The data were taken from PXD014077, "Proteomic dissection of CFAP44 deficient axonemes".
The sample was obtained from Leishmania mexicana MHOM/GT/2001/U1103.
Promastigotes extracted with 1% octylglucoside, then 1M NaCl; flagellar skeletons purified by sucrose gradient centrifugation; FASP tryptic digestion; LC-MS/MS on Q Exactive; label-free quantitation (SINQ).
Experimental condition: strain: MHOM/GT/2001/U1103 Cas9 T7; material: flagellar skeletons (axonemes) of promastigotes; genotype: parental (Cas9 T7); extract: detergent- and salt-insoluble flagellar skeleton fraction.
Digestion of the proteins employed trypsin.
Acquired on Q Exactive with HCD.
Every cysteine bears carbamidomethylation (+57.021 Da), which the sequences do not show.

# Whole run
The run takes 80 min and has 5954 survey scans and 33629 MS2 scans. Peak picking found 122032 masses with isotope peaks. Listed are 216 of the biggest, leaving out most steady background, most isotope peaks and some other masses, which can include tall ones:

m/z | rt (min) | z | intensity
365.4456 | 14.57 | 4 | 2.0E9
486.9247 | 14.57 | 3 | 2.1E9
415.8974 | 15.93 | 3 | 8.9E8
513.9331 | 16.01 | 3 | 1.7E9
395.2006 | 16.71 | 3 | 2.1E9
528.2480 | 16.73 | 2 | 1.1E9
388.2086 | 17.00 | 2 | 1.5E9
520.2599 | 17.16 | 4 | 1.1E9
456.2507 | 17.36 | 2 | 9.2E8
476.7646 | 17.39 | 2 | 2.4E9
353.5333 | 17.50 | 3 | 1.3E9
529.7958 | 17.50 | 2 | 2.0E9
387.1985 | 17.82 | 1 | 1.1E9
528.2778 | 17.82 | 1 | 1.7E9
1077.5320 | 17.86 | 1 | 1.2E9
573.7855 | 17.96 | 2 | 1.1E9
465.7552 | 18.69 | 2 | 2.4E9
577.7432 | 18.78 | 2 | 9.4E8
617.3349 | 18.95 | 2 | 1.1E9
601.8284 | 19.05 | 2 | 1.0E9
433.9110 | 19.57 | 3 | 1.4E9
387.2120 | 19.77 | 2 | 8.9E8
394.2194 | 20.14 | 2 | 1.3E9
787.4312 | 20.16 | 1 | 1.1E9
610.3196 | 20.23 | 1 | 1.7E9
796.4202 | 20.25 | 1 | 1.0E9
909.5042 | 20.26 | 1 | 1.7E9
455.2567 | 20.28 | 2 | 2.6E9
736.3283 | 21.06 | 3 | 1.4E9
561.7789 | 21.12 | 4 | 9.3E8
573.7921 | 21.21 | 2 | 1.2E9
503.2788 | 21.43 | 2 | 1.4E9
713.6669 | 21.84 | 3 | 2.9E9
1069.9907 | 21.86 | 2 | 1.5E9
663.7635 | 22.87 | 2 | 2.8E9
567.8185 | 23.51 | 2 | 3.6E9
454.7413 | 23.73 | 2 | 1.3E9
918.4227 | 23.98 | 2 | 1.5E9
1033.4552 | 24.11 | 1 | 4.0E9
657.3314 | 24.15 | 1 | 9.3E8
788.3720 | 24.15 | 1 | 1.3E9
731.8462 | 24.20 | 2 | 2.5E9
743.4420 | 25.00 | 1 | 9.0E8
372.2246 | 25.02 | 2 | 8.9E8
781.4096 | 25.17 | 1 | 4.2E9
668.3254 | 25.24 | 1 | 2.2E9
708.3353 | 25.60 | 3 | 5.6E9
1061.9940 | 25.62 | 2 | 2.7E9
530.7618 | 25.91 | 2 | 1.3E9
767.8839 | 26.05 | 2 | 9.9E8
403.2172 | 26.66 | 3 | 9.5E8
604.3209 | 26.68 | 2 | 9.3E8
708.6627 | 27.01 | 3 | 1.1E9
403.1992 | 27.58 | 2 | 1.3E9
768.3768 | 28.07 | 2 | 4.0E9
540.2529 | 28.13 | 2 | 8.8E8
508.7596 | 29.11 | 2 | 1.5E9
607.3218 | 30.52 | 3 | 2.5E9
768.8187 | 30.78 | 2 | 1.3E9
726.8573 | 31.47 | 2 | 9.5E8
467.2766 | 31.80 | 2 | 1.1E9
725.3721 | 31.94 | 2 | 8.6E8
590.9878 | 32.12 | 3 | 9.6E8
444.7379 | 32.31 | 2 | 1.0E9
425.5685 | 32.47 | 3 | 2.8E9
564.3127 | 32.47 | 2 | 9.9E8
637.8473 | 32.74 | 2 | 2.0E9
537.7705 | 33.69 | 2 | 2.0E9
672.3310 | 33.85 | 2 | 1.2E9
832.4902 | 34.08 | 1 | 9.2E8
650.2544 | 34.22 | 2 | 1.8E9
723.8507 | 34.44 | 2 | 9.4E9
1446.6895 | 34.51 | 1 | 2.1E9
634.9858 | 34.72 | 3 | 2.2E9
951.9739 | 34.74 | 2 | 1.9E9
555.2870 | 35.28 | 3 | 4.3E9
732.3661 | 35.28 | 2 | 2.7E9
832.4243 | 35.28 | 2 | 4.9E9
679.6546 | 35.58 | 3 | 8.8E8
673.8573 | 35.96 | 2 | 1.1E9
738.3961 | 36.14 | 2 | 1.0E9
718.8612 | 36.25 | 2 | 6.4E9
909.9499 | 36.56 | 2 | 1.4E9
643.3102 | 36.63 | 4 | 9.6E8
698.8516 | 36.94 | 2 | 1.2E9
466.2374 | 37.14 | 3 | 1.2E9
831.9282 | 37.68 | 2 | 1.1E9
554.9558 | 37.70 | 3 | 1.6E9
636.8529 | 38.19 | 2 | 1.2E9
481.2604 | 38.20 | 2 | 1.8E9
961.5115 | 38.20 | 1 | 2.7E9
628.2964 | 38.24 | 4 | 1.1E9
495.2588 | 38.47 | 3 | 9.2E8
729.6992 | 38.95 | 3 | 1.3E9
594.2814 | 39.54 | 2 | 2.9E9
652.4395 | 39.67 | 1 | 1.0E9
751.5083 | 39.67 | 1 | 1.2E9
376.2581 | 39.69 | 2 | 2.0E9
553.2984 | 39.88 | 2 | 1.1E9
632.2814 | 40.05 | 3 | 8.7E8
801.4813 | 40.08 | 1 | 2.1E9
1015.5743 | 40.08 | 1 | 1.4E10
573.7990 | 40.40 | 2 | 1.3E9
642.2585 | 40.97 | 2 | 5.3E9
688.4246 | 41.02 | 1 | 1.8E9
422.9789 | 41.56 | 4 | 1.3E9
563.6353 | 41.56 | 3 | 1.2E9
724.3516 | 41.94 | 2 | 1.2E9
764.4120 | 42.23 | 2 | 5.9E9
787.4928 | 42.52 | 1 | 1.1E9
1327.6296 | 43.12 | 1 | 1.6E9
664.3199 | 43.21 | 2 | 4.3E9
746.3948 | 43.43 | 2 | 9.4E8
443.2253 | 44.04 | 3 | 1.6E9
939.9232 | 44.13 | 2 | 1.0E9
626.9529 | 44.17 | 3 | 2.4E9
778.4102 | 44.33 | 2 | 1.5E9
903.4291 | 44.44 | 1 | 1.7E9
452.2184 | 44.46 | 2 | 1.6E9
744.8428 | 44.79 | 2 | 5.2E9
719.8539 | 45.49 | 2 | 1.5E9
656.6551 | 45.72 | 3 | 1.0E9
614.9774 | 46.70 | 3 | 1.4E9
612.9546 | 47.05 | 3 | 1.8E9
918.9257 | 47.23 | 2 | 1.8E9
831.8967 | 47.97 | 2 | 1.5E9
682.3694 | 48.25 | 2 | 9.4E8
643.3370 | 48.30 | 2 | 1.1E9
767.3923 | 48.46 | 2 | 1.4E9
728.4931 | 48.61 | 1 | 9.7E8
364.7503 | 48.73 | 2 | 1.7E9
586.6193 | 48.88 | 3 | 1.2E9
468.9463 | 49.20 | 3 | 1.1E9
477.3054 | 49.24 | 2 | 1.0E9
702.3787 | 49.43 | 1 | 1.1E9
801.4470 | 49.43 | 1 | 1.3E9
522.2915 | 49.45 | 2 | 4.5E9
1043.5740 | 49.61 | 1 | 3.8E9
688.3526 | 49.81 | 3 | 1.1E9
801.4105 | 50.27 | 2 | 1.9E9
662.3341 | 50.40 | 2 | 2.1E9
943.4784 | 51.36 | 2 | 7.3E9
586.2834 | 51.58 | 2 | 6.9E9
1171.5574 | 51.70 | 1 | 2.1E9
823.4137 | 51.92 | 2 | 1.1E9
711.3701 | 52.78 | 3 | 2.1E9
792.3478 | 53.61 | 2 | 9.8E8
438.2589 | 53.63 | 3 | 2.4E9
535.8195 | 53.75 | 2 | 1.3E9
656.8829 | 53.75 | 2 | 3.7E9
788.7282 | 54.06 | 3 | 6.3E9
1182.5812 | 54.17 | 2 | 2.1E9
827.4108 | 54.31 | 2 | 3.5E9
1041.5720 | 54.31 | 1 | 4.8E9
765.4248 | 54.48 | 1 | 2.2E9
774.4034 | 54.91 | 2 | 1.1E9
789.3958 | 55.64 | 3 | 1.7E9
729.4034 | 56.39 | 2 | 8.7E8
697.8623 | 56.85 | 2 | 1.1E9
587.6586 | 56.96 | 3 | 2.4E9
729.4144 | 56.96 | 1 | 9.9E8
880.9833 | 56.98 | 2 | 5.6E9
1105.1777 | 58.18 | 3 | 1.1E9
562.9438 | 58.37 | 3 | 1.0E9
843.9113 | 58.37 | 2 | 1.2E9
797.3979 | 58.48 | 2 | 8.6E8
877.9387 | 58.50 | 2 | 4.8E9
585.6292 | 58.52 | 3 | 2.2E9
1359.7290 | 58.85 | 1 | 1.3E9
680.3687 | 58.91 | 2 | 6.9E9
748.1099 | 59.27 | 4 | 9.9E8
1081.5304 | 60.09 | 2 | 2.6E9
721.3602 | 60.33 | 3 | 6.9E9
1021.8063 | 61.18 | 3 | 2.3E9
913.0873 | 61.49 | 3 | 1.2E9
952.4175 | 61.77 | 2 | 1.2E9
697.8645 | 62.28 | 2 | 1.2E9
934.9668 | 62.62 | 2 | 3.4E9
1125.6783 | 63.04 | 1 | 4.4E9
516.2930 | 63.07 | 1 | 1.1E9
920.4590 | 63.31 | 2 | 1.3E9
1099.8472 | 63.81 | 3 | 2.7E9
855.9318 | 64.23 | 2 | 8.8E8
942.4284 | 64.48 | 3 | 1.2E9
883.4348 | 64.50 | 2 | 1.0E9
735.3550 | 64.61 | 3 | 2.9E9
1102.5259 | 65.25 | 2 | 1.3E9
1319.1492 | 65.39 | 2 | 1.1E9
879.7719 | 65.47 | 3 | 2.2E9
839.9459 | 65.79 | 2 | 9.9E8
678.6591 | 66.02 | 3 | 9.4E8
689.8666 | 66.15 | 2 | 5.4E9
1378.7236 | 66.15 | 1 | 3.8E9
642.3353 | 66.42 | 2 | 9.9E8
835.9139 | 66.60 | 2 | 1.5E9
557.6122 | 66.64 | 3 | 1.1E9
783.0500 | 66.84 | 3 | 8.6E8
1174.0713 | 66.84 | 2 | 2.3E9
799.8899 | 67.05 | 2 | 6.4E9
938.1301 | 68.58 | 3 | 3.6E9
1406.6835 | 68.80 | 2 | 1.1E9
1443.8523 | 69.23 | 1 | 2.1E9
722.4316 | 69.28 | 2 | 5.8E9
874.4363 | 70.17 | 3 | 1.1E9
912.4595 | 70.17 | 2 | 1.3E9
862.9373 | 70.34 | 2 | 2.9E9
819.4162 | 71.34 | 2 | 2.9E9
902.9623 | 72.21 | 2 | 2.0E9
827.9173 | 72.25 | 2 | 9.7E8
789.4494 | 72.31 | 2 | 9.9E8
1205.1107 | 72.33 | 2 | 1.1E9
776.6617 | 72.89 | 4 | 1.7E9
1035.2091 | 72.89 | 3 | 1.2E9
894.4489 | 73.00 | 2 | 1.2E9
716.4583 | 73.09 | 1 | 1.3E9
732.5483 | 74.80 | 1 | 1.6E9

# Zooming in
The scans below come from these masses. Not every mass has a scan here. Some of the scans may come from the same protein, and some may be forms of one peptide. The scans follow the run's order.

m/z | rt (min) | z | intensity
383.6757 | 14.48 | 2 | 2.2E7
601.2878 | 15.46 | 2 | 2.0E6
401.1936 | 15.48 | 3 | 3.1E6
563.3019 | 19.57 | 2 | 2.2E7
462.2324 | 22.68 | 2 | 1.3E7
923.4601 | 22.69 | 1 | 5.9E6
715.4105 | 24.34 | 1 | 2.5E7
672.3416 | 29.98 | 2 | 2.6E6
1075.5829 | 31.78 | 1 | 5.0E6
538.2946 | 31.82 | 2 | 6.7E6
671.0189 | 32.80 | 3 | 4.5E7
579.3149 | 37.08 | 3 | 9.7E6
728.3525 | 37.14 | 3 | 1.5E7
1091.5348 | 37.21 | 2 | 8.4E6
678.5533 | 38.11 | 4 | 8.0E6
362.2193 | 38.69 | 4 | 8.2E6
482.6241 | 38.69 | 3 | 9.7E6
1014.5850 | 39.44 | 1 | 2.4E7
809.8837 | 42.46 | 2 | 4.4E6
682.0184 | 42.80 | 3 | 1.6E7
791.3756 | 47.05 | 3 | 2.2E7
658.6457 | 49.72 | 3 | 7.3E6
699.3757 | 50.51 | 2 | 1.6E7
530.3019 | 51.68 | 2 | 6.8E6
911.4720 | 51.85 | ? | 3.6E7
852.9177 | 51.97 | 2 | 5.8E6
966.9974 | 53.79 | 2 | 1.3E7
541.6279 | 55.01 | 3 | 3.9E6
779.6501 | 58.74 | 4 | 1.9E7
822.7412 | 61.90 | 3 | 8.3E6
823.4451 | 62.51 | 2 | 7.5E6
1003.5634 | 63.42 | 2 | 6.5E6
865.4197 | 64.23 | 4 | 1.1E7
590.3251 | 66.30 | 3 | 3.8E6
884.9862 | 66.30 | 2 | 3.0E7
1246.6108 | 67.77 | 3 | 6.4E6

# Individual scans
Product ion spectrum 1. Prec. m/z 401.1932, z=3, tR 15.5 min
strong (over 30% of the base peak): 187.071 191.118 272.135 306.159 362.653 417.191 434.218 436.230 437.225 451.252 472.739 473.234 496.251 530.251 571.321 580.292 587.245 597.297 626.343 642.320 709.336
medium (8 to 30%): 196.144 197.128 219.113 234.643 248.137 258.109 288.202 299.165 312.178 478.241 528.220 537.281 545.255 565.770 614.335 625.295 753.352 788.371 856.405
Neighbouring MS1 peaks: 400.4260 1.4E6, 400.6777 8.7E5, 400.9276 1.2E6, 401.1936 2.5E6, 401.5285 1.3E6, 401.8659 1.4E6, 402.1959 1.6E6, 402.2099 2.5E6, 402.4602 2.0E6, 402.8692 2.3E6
Peak labels: 234.643: y3^2 | 258.109: b3 | 299.165: y4^2 | 437.225: y6^2 | 451.252: y3-NH3 | 472.739: y7^2 | 530.251: y8^2 | 565.770: y9^2 | 580.292: y4-NH3 | 587.245: b6-H2O | 709.336: y5-NH3 | 856.405: y6-NH3
Interpretation: AADAFEEHRR
Chance of being right: 90%

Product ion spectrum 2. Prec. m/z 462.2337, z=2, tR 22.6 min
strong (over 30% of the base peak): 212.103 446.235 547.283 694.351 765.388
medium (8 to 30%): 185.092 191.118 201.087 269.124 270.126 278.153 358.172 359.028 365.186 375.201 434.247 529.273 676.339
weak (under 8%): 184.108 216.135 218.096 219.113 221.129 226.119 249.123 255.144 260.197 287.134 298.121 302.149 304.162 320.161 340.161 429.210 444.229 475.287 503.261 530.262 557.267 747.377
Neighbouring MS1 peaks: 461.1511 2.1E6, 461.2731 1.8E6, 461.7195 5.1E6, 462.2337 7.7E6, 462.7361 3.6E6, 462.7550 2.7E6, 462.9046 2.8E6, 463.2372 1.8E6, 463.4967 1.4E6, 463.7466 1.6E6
Peak labels: 191.118: int(AF-CO) | 201.087: int(AE) | 212.103: b3-H2O | 219.113: int(AF) | 221.129: int(FT-CO) | 249.123: int(FT) | 287.134: y2-NH3 | 302.149: int(TAF-H2O) | 304.162: y2 | 320.161: int(TAF) | 358.172: y3-NH3 | 375.201: y3 | 429.210: y4-NH3 | 446.235: y4 | 529.273: y5-H2O | 530.262: y5-NH3 | 547.283: y5 | 676.339: y6-H2O | 694.351: y6 | 747.377: y7-H2O | 765.388: y7
Interpretation: GTAFTAAER
Chance of being right: 99%

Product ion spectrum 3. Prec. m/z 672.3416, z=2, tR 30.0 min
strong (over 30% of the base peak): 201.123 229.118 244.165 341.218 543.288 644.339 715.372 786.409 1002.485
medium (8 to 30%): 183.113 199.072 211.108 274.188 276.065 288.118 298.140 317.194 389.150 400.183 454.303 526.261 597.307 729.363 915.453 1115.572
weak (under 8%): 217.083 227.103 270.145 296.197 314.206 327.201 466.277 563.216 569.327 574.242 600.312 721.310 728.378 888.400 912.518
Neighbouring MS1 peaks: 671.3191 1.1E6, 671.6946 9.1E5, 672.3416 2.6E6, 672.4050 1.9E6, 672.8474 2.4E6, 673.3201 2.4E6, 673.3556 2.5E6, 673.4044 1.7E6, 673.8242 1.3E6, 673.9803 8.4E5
Peak labels: 199.072: int(SE-H2O) | 201.123: a2 | 211.108: b2-H2O | 217.083: int(SE) | 227.103: int(PE) | 229.118: b2 | 270.145: int(ATP) | 288.118: int(SEA) | 298.140: int(PEA) | 314.206: a3 | 317.194: y3 | 526.261: y5-NH3 | 543.288: y5 | 644.339: y6 | 715.372: y7 | 786.409: y8 | 915.453: y9 | 1002.485: y10 | 1115.572: y11
Interpretation: EVLSEAATPEAAR
Chance of being right: 99%

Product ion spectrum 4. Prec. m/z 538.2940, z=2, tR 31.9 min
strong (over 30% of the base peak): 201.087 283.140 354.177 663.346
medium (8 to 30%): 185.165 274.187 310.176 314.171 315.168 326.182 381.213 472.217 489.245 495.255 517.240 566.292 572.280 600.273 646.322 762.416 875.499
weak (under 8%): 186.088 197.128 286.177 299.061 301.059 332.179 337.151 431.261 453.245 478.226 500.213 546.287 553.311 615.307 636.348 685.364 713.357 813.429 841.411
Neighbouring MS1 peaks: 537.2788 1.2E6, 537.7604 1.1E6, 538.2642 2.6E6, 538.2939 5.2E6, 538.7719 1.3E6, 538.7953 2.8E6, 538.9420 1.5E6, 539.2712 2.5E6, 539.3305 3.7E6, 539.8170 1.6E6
Peak labels: 186.088: int(AN) | 197.128: int(VP) | 201.087: b2 | 283.140: int(PAN) | 286.177: a3 | 310.176: y2 | 314.171: b3 | 332.179: y6^2 | 354.177: int(PANA) | 381.213: y3 | 478.226: y4-NH3 | 495.255: y4 | 517.240: int(PANAY) | 566.292: y5 | 646.322: y6-NH3 | 663.346: y6 | 762.416: y7 | 875.499: y8
Interpretation: AEIVPANAYK
Chance of being right: 99%

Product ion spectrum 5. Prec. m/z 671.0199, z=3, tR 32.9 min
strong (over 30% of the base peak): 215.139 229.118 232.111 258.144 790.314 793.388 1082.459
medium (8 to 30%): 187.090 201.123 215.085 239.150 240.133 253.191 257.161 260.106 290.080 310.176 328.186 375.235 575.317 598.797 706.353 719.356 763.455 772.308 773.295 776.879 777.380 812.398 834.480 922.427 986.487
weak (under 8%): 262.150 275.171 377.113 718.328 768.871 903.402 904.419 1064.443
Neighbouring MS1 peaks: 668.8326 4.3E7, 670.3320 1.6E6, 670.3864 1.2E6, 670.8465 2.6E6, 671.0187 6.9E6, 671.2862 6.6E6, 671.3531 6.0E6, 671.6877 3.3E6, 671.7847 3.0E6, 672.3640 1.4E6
Peak labels: none
Interpretation: no reliable match

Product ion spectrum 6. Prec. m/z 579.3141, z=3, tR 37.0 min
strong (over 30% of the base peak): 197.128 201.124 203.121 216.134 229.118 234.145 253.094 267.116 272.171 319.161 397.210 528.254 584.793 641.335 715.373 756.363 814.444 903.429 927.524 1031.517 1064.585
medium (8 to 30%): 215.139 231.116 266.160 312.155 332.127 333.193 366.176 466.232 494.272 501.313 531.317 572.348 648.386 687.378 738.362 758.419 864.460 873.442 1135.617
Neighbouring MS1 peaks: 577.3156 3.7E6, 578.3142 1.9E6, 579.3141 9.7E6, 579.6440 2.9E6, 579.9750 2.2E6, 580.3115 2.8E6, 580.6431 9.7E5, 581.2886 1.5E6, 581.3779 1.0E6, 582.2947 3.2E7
Peak labels: 203.121: a2 | 231.116: b2 | 272.171: y2 | 332.127: int(MEA) | 715.373: y6 | 814.444: y7 | 927.524: y8 | 1064.585: y9 | 1135.617: y10
Interpretation: VMEAVAAHLVGKEEPR
Chance of being right: 90%

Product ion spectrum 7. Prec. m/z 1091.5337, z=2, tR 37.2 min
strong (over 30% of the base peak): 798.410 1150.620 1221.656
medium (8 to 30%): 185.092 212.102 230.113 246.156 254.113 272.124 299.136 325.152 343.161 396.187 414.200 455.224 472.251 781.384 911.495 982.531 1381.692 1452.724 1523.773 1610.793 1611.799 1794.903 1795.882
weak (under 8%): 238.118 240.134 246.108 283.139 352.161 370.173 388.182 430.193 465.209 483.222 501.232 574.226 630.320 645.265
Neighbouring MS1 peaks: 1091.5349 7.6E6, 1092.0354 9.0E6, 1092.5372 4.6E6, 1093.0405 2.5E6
Peak labels: 185.092: int(SP) | 212.102: b3-H2O | 230.113: b3 | 240.134: int(APA) | 246.108: int(SAS) | 246.156: y2 | 254.113: int(SPS-H2O) | 272.124: int(SPS) | 283.139: b4-H2O | 343.161: int(SASP) | 370.173: b5-H2O | 388.182: b5 | 414.200: int(PSSAA) | 455.224: y4-NH3 | 472.251: y4 | 574.226: int(PSSAAC) | 630.320: y6 | 781.384: y8-NH3 | 798.410: y8 | 911.495: y9 | 982.531: y10 | 1150.620: y12 | 1221.656: y13 | 1381.692: y14 | 1452.724: y15 | 1523.773: y16 | 1610.793: y17 | 1611.799: y17 13C
Interpretation: AASASPSSAACAPAALPASAPEAR
Chance of being right: 99%

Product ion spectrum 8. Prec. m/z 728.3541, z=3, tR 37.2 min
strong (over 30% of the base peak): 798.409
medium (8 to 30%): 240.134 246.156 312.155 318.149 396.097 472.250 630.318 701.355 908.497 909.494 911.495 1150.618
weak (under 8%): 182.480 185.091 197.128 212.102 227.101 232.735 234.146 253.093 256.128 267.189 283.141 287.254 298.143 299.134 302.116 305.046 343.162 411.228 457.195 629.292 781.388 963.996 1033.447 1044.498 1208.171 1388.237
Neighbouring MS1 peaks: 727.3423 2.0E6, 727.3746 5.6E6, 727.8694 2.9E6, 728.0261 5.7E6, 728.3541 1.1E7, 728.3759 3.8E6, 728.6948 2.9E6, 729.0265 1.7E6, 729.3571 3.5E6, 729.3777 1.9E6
Peak labels: 185.091: int(SP) | 212.102: b3-H2O | 227.101: int(PE) | 240.134: int(APA) | 246.156: y2 | 256.128: int(ASP) | 283.141: b4-H2O | 343.162: int(SASP) | 472.250: y4 | 630.318: y6 | 701.355: y7 | 781.388: y8-NH3 | 798.409: y8 | 911.495: y9 | 1150.618: y12
Interpretation: AASASPSSAACAPAALPASAPEAR with an M+1 precursor
Chance of being right: 90%

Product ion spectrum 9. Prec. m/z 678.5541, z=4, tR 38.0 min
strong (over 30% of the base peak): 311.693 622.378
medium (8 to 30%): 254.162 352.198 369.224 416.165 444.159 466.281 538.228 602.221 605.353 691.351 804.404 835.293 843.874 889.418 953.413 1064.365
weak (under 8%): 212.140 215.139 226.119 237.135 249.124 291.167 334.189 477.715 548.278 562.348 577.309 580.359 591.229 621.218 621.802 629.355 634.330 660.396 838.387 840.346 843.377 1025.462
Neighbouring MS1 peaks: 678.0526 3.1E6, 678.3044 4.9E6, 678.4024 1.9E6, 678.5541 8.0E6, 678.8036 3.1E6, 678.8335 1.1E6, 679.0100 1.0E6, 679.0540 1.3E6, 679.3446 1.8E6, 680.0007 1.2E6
Peak labels: none
Interpretation: no confident match

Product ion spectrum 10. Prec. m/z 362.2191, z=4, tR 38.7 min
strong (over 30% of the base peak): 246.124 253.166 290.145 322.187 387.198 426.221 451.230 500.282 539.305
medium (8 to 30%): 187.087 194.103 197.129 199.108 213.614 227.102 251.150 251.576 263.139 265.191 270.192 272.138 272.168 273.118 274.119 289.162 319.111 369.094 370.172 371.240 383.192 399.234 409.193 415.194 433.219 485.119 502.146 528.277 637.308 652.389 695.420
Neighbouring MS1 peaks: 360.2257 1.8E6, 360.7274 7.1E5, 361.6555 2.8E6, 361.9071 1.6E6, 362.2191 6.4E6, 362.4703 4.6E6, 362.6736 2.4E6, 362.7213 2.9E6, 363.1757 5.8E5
Peak labels: 213.614: y3^2 | 272.138: y2-NH3 | 289.162: y2 | 409.193: y3-NH3 | 426.221: y3 | 539.305: y4 | 652.389: y5
Interpretation: VKPEVQLLLHNR
Chance of being right: 90%

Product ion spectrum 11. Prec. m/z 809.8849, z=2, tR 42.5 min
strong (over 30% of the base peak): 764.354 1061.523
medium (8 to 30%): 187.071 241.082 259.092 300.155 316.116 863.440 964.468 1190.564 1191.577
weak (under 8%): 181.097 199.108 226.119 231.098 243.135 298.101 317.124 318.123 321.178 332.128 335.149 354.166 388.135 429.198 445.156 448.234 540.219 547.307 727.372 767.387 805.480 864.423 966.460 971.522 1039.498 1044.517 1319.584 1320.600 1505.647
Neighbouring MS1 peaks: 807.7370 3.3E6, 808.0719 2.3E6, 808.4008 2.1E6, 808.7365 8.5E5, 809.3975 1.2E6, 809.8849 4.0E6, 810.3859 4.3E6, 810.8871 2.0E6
Peak labels: 181.097: int(PT-H2O) | 187.071: int(GE) | 199.108: int(PT) | 231.098: int(EE-CO) | 241.082: int(EE-H2O) | 259.092: int(EE) | 298.101: int(GEE-H2O) | 300.155: b3 | 316.116: int(GEE) | 318.123: y2-NH3 | 335.149: y2 | 388.135: int(EEE) | 429.198: b4 | 445.156: int(GEEE) | 448.234: y3 | 547.307: y4 | 764.354: y6 | 964.468: y8 | 1061.523: y9 | 1190.564: y10 | 1191.577: y10 13C
Interpretation: LGEEEPTVGCVICR
Chance of being right: 99%

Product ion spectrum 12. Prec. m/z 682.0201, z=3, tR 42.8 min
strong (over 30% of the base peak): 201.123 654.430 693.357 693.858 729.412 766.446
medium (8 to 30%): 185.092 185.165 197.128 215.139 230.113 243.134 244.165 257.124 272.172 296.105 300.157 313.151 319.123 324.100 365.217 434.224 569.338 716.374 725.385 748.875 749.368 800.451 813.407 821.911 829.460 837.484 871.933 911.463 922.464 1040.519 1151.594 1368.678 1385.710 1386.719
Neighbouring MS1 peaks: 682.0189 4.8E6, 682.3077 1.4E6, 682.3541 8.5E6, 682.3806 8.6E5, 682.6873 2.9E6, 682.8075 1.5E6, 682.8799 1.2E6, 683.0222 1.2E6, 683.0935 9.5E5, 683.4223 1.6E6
Peak labels: 201.123: b2 | 272.172: y2 | 313.151: int(QPS) | 693.357: y11^2 | 693.858: y11^2 13C | 725.385: y5-NH3 | 748.875: y12-NH3^2 | 871.933: y14^2 | 911.463: y6-NH3 | 922.464: y15^2 | 1368.678: y11-NH3 | 1385.710: y11 | 1386.719: y11 13C
Interpretation: TVTTQQPSTTAWWQRPR
Chance of being right: 90%

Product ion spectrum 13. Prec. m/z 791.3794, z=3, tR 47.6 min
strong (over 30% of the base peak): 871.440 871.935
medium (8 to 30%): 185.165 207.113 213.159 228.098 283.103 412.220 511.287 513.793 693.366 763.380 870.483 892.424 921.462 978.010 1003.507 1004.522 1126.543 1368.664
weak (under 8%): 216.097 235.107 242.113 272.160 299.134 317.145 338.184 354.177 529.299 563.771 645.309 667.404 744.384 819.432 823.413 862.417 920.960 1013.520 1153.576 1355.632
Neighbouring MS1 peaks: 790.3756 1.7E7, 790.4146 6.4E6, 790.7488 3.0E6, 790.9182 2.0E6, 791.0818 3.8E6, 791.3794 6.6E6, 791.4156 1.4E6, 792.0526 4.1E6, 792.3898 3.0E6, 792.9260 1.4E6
Peak labels: 283.103: b3-NH3 | 563.771: y10^2 | 892.424: y8 | 1126.543: y10 | 1355.632: y13
Interpretation: QGNVVGDSFISAAPHGPQNSFSR
Chance of being right: 60%

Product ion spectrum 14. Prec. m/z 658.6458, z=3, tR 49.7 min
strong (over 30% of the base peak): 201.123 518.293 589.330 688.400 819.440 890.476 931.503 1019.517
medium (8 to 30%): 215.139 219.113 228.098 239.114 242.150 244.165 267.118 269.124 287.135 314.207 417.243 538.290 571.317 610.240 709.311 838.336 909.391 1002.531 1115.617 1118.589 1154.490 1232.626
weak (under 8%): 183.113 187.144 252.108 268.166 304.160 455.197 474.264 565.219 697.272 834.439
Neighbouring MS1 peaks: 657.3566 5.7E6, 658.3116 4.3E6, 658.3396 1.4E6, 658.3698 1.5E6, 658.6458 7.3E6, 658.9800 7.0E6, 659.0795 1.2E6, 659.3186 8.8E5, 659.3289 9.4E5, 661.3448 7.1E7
Peak labels: 187.144: int(TI-CO) | 215.139: int(TI) | 228.098: b3-H2O | 239.114: int(TH) | 252.108: int(HN) | 287.135: y2-NH3 | 304.160: y2 | 417.243: y3 | 518.293: y4 | 571.317: y5-H2O | 589.330: y5 | 610.240: int(PCTHN) | 688.400: y6 | 709.311: int(PCTHNV) | 819.440: y7 | 890.476: y8 | 1019.517: y9 | 1118.589: y10 | 1154.490: b11 | 1232.626: y11
Interpretation: ASSPCTHNVEAMVATIER with an M+1 precursor
Chance of being right: 99%

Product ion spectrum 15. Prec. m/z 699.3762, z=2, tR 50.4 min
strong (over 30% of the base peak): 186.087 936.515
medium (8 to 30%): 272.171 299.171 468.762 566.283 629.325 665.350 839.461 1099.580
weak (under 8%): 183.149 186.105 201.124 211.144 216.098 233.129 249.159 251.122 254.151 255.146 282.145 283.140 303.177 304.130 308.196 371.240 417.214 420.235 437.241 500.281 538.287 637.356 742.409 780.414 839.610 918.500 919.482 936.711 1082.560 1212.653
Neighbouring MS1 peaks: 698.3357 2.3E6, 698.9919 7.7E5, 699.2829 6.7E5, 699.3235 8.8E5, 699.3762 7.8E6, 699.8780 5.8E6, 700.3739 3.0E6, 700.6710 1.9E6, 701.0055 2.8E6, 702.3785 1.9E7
Peak labels: 183.149: int(PI-CO) | 186.087: b2 | 211.144: int(PI) | 255.146: y2-NH3 | 272.171: y2 | 282.145: b3-NH3 | 299.171: b3 | 308.196: int(PPI) | 371.240: y3 | 420.235: y7^2 | 437.241: int(PPIE) | 468.762: y8^2 | 500.281: y4 | 566.283: int(PPIEE) | 629.325: y5 | 665.350: int(PPIEEV) | 742.409: y6 | 839.461: y7 | 918.500: y8-H2O | 919.482: y8-NH3 | 936.515: y8 | 1082.560: y9-NH3 | 1099.580: y9 | 1212.653: y10
Interpretation: GQLYPPIEEVPR
Chance of being right: 99%

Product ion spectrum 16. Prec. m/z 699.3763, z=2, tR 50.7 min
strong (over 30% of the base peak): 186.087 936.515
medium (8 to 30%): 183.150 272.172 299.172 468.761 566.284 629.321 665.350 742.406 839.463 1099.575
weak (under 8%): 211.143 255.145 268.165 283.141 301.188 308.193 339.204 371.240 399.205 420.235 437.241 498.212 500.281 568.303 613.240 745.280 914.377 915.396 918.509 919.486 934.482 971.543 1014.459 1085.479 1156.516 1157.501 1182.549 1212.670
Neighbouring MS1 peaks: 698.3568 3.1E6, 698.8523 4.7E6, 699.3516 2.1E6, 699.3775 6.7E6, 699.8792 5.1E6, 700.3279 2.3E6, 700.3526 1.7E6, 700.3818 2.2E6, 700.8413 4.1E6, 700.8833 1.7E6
Same precursor as scan 15 and at about the same time. Shared peaks include scan 15's y5, y6, y7, y7^2, y8, y8^2, y9 and y10.
Peak labels: 183.150: int(PI-CO) | 186.087: b2 | 211.143: int(PI) | 255.145: y2-NH3 | 272.172: y2 | 299.172: b3 | 371.240: y3 | 420.235: y7^2 | 437.241: int(PPIE) | 468.761: y8^2 | 500.281: y4 | 566.284: int(PPIEE) | 629.321: y5 | 665.350: int(PPIEEV) | 742.406: y6 | 839.463: y7 | 918.509: y8-H2O | 919.486: y8-NH3 | 936.515: y8 | 1099.575: y9 | 1212.670: y10
Interpretation: GQLYPPIEEVPR
Chance of being right: 99%

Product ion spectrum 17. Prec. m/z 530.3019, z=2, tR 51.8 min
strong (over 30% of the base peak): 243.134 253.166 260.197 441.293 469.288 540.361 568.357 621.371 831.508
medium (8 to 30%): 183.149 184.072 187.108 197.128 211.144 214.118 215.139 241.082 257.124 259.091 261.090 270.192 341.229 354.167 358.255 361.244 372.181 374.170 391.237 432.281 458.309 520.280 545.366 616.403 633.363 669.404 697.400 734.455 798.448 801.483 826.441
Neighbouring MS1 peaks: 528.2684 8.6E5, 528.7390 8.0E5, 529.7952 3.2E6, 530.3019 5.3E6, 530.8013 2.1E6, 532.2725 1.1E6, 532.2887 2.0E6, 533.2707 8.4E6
Peak labels: 458.309: y4 | 621.371: y5 | 734.455: y6 | 831.508: y7
Interpretation: NNPLYLGLR
Chance of being right: 90%
Apparently also in the isolation window: LRAQVEEELEMLK, 3+, precursor 529.95. Ions: 260.197: y2 | 270.192: b2 | 341.229: b3 | 391.237: y3 | 469.288: b4 | 520.280: y4 | 568.357: b5 | 633.363: y5 | 697.400: b6 | 826.441: b7

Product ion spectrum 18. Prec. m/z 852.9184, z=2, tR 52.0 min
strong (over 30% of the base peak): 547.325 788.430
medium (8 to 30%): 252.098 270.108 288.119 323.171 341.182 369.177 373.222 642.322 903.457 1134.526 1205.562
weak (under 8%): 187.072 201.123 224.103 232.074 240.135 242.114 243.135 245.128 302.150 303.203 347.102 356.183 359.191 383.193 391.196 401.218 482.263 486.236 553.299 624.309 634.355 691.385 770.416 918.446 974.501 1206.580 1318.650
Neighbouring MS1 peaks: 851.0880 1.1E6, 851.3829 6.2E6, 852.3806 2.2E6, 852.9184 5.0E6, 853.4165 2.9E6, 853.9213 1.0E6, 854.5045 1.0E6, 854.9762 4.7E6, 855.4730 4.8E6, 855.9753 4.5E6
Peak labels: 187.072: b2 | 201.123: int(TV) | 224.103: int(PGS-H2O) | 232.074: int(AC) | 242.114: int(PGS) | 245.128: int(PF) | 270.108: b3-H2O | 288.119: b3 | 302.150: int(PFG) | 303.203: y3 | 347.102: int(CAD) | 369.177: b4-H2O | 401.218: int(PFGV) | 482.263: b5-H2O | 486.236: int(PGSPF) | 547.325: y5 | 553.299: b6-H2O | 634.355: y6 | 691.385: y7 | 770.416: y8-H2O | 788.430: y8 | 903.457: y9 | 974.501: y10 | 1134.526: y11 | 1205.562: y12 | 1318.650: y13
Interpretation: EGTVLACADPGSPFGVK
Chance of being right: 99%

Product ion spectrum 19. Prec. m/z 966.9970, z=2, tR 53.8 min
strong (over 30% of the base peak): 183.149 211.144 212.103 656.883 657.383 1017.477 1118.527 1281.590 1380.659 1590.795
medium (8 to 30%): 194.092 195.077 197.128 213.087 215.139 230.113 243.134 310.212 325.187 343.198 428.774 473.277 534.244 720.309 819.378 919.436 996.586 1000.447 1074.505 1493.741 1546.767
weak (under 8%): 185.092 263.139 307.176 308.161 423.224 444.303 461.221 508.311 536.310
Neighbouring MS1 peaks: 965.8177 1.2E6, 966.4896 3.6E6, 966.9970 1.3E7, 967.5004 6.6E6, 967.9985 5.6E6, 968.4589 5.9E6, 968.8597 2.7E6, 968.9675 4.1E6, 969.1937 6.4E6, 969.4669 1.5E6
Peak labels: 183.149: int(LP-CO) | 197.128: int(TL-H2O) | 211.144: int(LP) | 212.103: b2-H2O | 213.087: b2-NH3 | 215.139: int(TL) | 230.113: b2 | 263.139: int(VY) | 310.212: int(PIV) | 325.187: b3-H2O | 343.198: b3 | 423.224: b4-NH3 | 473.277: int(PIVY) | 534.244: y4 | 536.310: b5-NH3 | 720.309: y6 | 819.378: y7 | 1000.447: y9-NH3 | 1017.477: y9 | 1118.527: y10 | 1281.590: y11 | 1380.659: y12 | 1493.741: y13 | 1590.795: y14
Interpretation: QTLPIVYTPTVGEACQR
Chance of being right: 99%

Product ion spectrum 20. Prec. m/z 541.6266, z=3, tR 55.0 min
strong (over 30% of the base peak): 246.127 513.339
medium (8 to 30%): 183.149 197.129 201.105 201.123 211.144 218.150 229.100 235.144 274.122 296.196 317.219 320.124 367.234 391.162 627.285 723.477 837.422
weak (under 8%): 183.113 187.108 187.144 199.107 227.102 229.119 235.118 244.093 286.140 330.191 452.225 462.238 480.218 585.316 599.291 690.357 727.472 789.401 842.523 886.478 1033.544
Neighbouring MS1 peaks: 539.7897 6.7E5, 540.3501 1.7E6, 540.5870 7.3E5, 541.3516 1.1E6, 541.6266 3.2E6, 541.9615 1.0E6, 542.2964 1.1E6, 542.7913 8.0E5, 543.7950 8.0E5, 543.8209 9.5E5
Peak labels: 183.149: int(PI-CO) | 197.129: int(PV) | 201.123: y2-NH3 | 211.144: int(PI) | 218.150: y2 | 235.118: int(HP) | 244.093: int(GDA) | 246.127: a2 | 274.122: b2 | 286.140: int(DAV) | 296.196: int(PVV) | 317.219: y3 | 320.124: int(FGD) | 367.234: int(PVVA) | 391.162: int(FGDA) | 513.339: y5 | 723.477: y7
Interpretation: CLFGDAVHPIPVVAK
Chance of being right: 80%

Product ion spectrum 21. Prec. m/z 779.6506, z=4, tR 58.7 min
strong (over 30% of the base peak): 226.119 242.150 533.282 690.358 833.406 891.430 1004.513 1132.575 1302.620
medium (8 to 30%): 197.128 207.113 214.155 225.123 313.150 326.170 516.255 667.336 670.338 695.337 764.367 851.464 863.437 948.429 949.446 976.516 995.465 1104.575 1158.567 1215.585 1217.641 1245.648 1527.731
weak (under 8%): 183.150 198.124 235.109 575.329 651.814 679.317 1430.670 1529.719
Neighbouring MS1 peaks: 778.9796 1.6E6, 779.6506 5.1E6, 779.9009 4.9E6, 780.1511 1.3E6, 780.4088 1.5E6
Peak labels: none
Interpretation: not identified

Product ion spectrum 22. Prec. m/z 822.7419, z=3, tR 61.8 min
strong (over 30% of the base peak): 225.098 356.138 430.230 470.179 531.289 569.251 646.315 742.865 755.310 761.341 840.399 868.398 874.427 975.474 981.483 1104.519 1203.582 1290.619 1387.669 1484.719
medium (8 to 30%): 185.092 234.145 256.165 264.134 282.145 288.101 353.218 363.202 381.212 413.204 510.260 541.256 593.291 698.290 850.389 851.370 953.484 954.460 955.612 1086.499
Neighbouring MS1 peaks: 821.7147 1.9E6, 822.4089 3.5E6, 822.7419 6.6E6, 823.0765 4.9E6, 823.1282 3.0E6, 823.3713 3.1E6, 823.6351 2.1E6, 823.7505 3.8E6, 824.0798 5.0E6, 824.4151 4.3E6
Peak labels: 185.092: int(PS) | 225.098: b2 | 264.134: int(PPS-H2O) | 282.145: int(PPS) | 356.138: b3 | 381.212: int(PPSV) | 413.204: int(PSVE) | 470.179: b4 | 531.289: y4 | 541.256: a5 | 569.251: b5 | 593.291: y10-H2O^2 | 646.315: y5 | 698.290: b6 | 742.865: y13^2 | 755.310: b7 | 761.341: y6 | 840.399: a8 | 850.389: b8-H2O | 851.370: b8-NH3 | 868.398: b8 | 874.427: y7 | 953.484: a9 | 975.474: y8 | 981.483: b9 | 1086.499: y9-H2O | 1104.519: y9 | 1203.582: y10 | 1290.619: y11 | 1387.669: y12 | 1484.719: y13
Interpretation: SHMNVEGLLPPSVETLDDQVER with an M+1 precursor
Chance of being right: 99%

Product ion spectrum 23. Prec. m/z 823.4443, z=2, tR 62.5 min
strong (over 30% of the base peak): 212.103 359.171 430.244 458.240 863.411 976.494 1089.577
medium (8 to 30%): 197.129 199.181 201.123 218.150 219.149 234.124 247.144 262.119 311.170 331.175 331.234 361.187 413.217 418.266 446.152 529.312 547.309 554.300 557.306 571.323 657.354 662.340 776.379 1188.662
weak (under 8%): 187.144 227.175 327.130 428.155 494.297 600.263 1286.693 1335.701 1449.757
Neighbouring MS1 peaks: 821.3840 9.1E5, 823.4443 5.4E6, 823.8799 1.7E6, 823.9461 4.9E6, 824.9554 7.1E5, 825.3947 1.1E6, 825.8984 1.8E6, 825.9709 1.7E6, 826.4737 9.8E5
Peak labels: 197.129: b2 | 199.181: int(LL-CO) | 201.123: y2-NH3 | 212.103: int(PN) | 218.150: y2 | 219.149: int(FV-CO) | 227.175: int(LL) | 234.124: int(NF-CO) | 247.144: int(FV) | 262.119: int(NF) | 311.170: b3 | 331.234: y3 | 359.171: int(PNF) | 361.187: int(NFV) | 418.266: y4 | 430.244: a4 | 446.152: int(SNDE) | 458.240: b4 | 529.312: a5 | 547.309: y5 | 557.306: b5 | 571.323: int(PNFVL) | 662.340: y6 | 776.379: y7 | 863.411: y8 | 976.494: y9 | 1089.577: y10 | 1449.757: y13
Interpretation: VPNFVLLSNDESLAK
Chance of being right: 99%

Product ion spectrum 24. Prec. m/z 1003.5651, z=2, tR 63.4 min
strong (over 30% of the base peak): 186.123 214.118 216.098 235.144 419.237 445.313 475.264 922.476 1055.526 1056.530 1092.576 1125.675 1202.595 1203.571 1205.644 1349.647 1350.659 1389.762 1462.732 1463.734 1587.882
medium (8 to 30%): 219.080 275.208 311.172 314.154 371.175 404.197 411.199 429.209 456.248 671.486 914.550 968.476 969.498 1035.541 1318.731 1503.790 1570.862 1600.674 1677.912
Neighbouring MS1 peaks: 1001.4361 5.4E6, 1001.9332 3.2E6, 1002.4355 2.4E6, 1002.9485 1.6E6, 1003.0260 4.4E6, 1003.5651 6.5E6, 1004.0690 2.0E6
Peak labels: 235.144: a2 | 419.237: b3 | 914.550: b8 | 922.476: y9 | 1035.541: y10 | 1092.576: y11 | 1205.644: y12 | 1318.731: y13 | 1389.762: y14 | 1570.862: y16-NH3 | 1587.882: y16
Interpretation: YVRPTALIGLGATANVFSR
Chance of being right: 90%

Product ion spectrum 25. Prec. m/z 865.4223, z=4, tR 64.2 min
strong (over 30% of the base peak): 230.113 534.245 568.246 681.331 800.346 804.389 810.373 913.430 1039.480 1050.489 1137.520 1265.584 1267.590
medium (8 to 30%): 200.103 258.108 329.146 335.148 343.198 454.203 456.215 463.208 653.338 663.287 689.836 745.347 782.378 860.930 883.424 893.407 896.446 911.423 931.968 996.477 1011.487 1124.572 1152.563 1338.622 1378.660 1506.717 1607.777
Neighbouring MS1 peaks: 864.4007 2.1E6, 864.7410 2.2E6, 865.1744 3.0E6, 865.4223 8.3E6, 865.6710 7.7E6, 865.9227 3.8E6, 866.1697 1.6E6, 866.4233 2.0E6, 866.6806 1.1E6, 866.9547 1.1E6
Peak labels: none
Interpretation: no peptide assigned

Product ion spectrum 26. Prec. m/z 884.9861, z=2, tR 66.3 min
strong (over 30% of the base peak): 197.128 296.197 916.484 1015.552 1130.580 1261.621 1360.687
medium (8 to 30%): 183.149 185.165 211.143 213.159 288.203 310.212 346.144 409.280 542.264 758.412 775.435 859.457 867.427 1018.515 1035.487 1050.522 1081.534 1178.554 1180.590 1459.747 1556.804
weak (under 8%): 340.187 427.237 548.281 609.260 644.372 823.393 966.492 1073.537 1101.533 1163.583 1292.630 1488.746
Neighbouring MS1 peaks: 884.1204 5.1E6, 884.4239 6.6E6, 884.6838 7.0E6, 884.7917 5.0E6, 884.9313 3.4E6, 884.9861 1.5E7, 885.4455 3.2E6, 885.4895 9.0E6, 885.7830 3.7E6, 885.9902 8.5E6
Peak labels: 183.149: int(LP-CO) | 185.165: a2 | 197.128: int(PV) | 211.143: int(LP) | 213.159: b2 | 288.203: y2 | 296.197: int(PVV) | 310.212: b3 | 346.144: int(VMD) | 409.280: b4 | 427.237: int(PVVM) | 542.264: int(PVVMD) | 644.372: y5 | 758.412: y6 | 859.457: y7 | 916.484: y8 | 1015.552: y9 | 1130.580: y10 | 1261.621: y11 | 1360.687: y12 | 1459.747: y13 | 1556.804: y14
Interpretation: VLPVVMDVGTNNLELR
Chance of being right: 99%

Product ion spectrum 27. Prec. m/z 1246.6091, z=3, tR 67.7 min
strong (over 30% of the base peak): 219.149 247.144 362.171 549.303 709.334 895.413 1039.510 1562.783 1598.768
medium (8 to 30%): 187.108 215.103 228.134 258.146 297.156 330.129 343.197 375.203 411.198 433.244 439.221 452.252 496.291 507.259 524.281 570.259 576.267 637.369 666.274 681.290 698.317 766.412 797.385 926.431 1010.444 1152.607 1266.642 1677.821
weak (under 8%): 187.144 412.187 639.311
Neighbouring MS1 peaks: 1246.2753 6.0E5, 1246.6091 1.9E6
Peak labels: none
Interpretation: unassigned

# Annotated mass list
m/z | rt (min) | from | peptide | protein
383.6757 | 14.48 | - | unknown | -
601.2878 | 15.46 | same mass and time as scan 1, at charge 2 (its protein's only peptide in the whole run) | AADAFEEHRR | Uncharacterized protein (E9B051) (rests on one peptide)
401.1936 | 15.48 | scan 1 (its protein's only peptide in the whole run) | AADAFEEHRR | Uncharacterized protein (E9B051) (rests on one peptide)
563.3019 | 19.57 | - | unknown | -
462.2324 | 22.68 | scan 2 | GTAFTAAER | Malic enzyme (E9AWR8)
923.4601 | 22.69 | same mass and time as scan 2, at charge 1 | GTAFTAAER | Malic enzyme (E9AWR8)
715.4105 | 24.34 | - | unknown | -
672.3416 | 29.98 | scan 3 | EVLSEAATPEAAR | Uncharacterized protein (E9AWV3)
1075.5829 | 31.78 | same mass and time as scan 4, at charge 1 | AEIVPANAYK | Malic enzyme (E9AWR8)
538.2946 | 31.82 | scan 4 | AEIVPANAYK | Malic enzyme (E9AWR8)
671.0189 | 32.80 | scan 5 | unknown | -
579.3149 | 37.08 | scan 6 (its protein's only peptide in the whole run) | VMEAVAAHLVGKEEPR | Protein kinase domain-containing protein (E9ARP2) (rests on one peptide)
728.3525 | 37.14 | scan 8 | AASASPSSAACAPAALPASAPEAR with an M+1 precursor | Ubiquitin-like domain-containing protein (E9AUT4)
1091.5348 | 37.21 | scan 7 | AASASPSSAACAPAALPASAPEAR | Ubiquitin-like domain-containing protein (E9AUT4)
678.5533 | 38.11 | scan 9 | unknown | -
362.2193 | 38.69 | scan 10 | VKPEVQLLLHNR | Ubiquitin-like domain-containing protein (E9AUT4)
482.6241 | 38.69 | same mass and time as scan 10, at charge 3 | VKPEVQLLLHNR | Ubiquitin-like domain-containing protein (E9AUT4)
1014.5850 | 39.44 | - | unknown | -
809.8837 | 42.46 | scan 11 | LGEEEPTVGCVICR | ATP-grasp domain-containing protein (E9AXR0)
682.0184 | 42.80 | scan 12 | TVTTQQPSTTAWWQRPR | Ubiquitin-like domain-containing protein (E9AUT4)
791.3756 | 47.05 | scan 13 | QGNVVGDSFISAAPHGPQNSFSR (uncertain) | Uncharacterized protein (E9AWV3), if the peptide is right
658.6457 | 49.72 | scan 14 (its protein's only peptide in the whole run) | ASSPCTHNVEAMVATIER with an M+1 precursor | Uncharacterized protein (E9B051) (rests on one peptide)
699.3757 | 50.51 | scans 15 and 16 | GQLYPPIEEVPR | Malic enzyme (E9AWR8)
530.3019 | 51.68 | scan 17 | NNPLYLGLR | Malic enzyme (E9AWR8)
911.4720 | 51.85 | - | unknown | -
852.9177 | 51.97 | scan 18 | EGTVLACADPGSPFGVK | ATP-grasp domain-containing protein (E9AXR0)
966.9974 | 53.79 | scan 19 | QTLPIVYTPTVGEACQR | Malic enzyme (E9AWR8)
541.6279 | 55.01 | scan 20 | CLFGDAVHPIPVVAK (uncertain) | ATP-grasp domain-containing protein (E9AXR0), if the peptide is right
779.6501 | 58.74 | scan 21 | unknown | -
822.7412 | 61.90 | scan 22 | SHMNVEGLLPPSVETLDDQVER with an M+1 precursor | Malic enzyme (E9AWR8)
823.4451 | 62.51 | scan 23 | VPNFVLLSNDESLAK | ATP-grasp domain-containing protein (E9AXR0)
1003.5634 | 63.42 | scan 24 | YVRPTALIGLGATANVFSR | Malic enzyme (E9AWR8)
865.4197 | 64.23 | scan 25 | unknown | -
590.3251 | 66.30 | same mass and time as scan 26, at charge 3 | VLPVVMDVGTNNLELR | Malic enzyme (E9AWR8)
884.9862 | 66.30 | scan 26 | VLPVVMDVGTNNLELR | Malic enzyme (E9AWR8)
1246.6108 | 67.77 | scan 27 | unknown | -

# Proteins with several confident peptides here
- Scans 1 and 14: 2 peptides of Uncharacterized protein (LMXM_28_2300, E9B051). These scans cover residues 77-86 and 304-321 of its 622 residues.
- Scans 2, 4, 15, 16, 17, 19, 22, 24 and 26: 8 peptides of Malic enzyme (LMXM_24_0770, E9AWR8). These scans cover residues 31-61, 100-116, 192-216, 380-398, 423-432 and 506-517 of its 573 residues.
- Scans 7, 8, 10 and 12: 3 peptides of Ubiquitin-like domain-containing protein (LMXM_20_1450, E9AUT4). These scans cover residues 58-69 and 215-255 of its 392 residues.
- Scans 11, 18 and 23: 3 peptides of ATP-grasp domain-containing protein (LMXM_25_1780, E9AXR0). These scans cover residues 427-441, 499-515 and 689-702 of its 868 residues. Scan 20 may belong here too.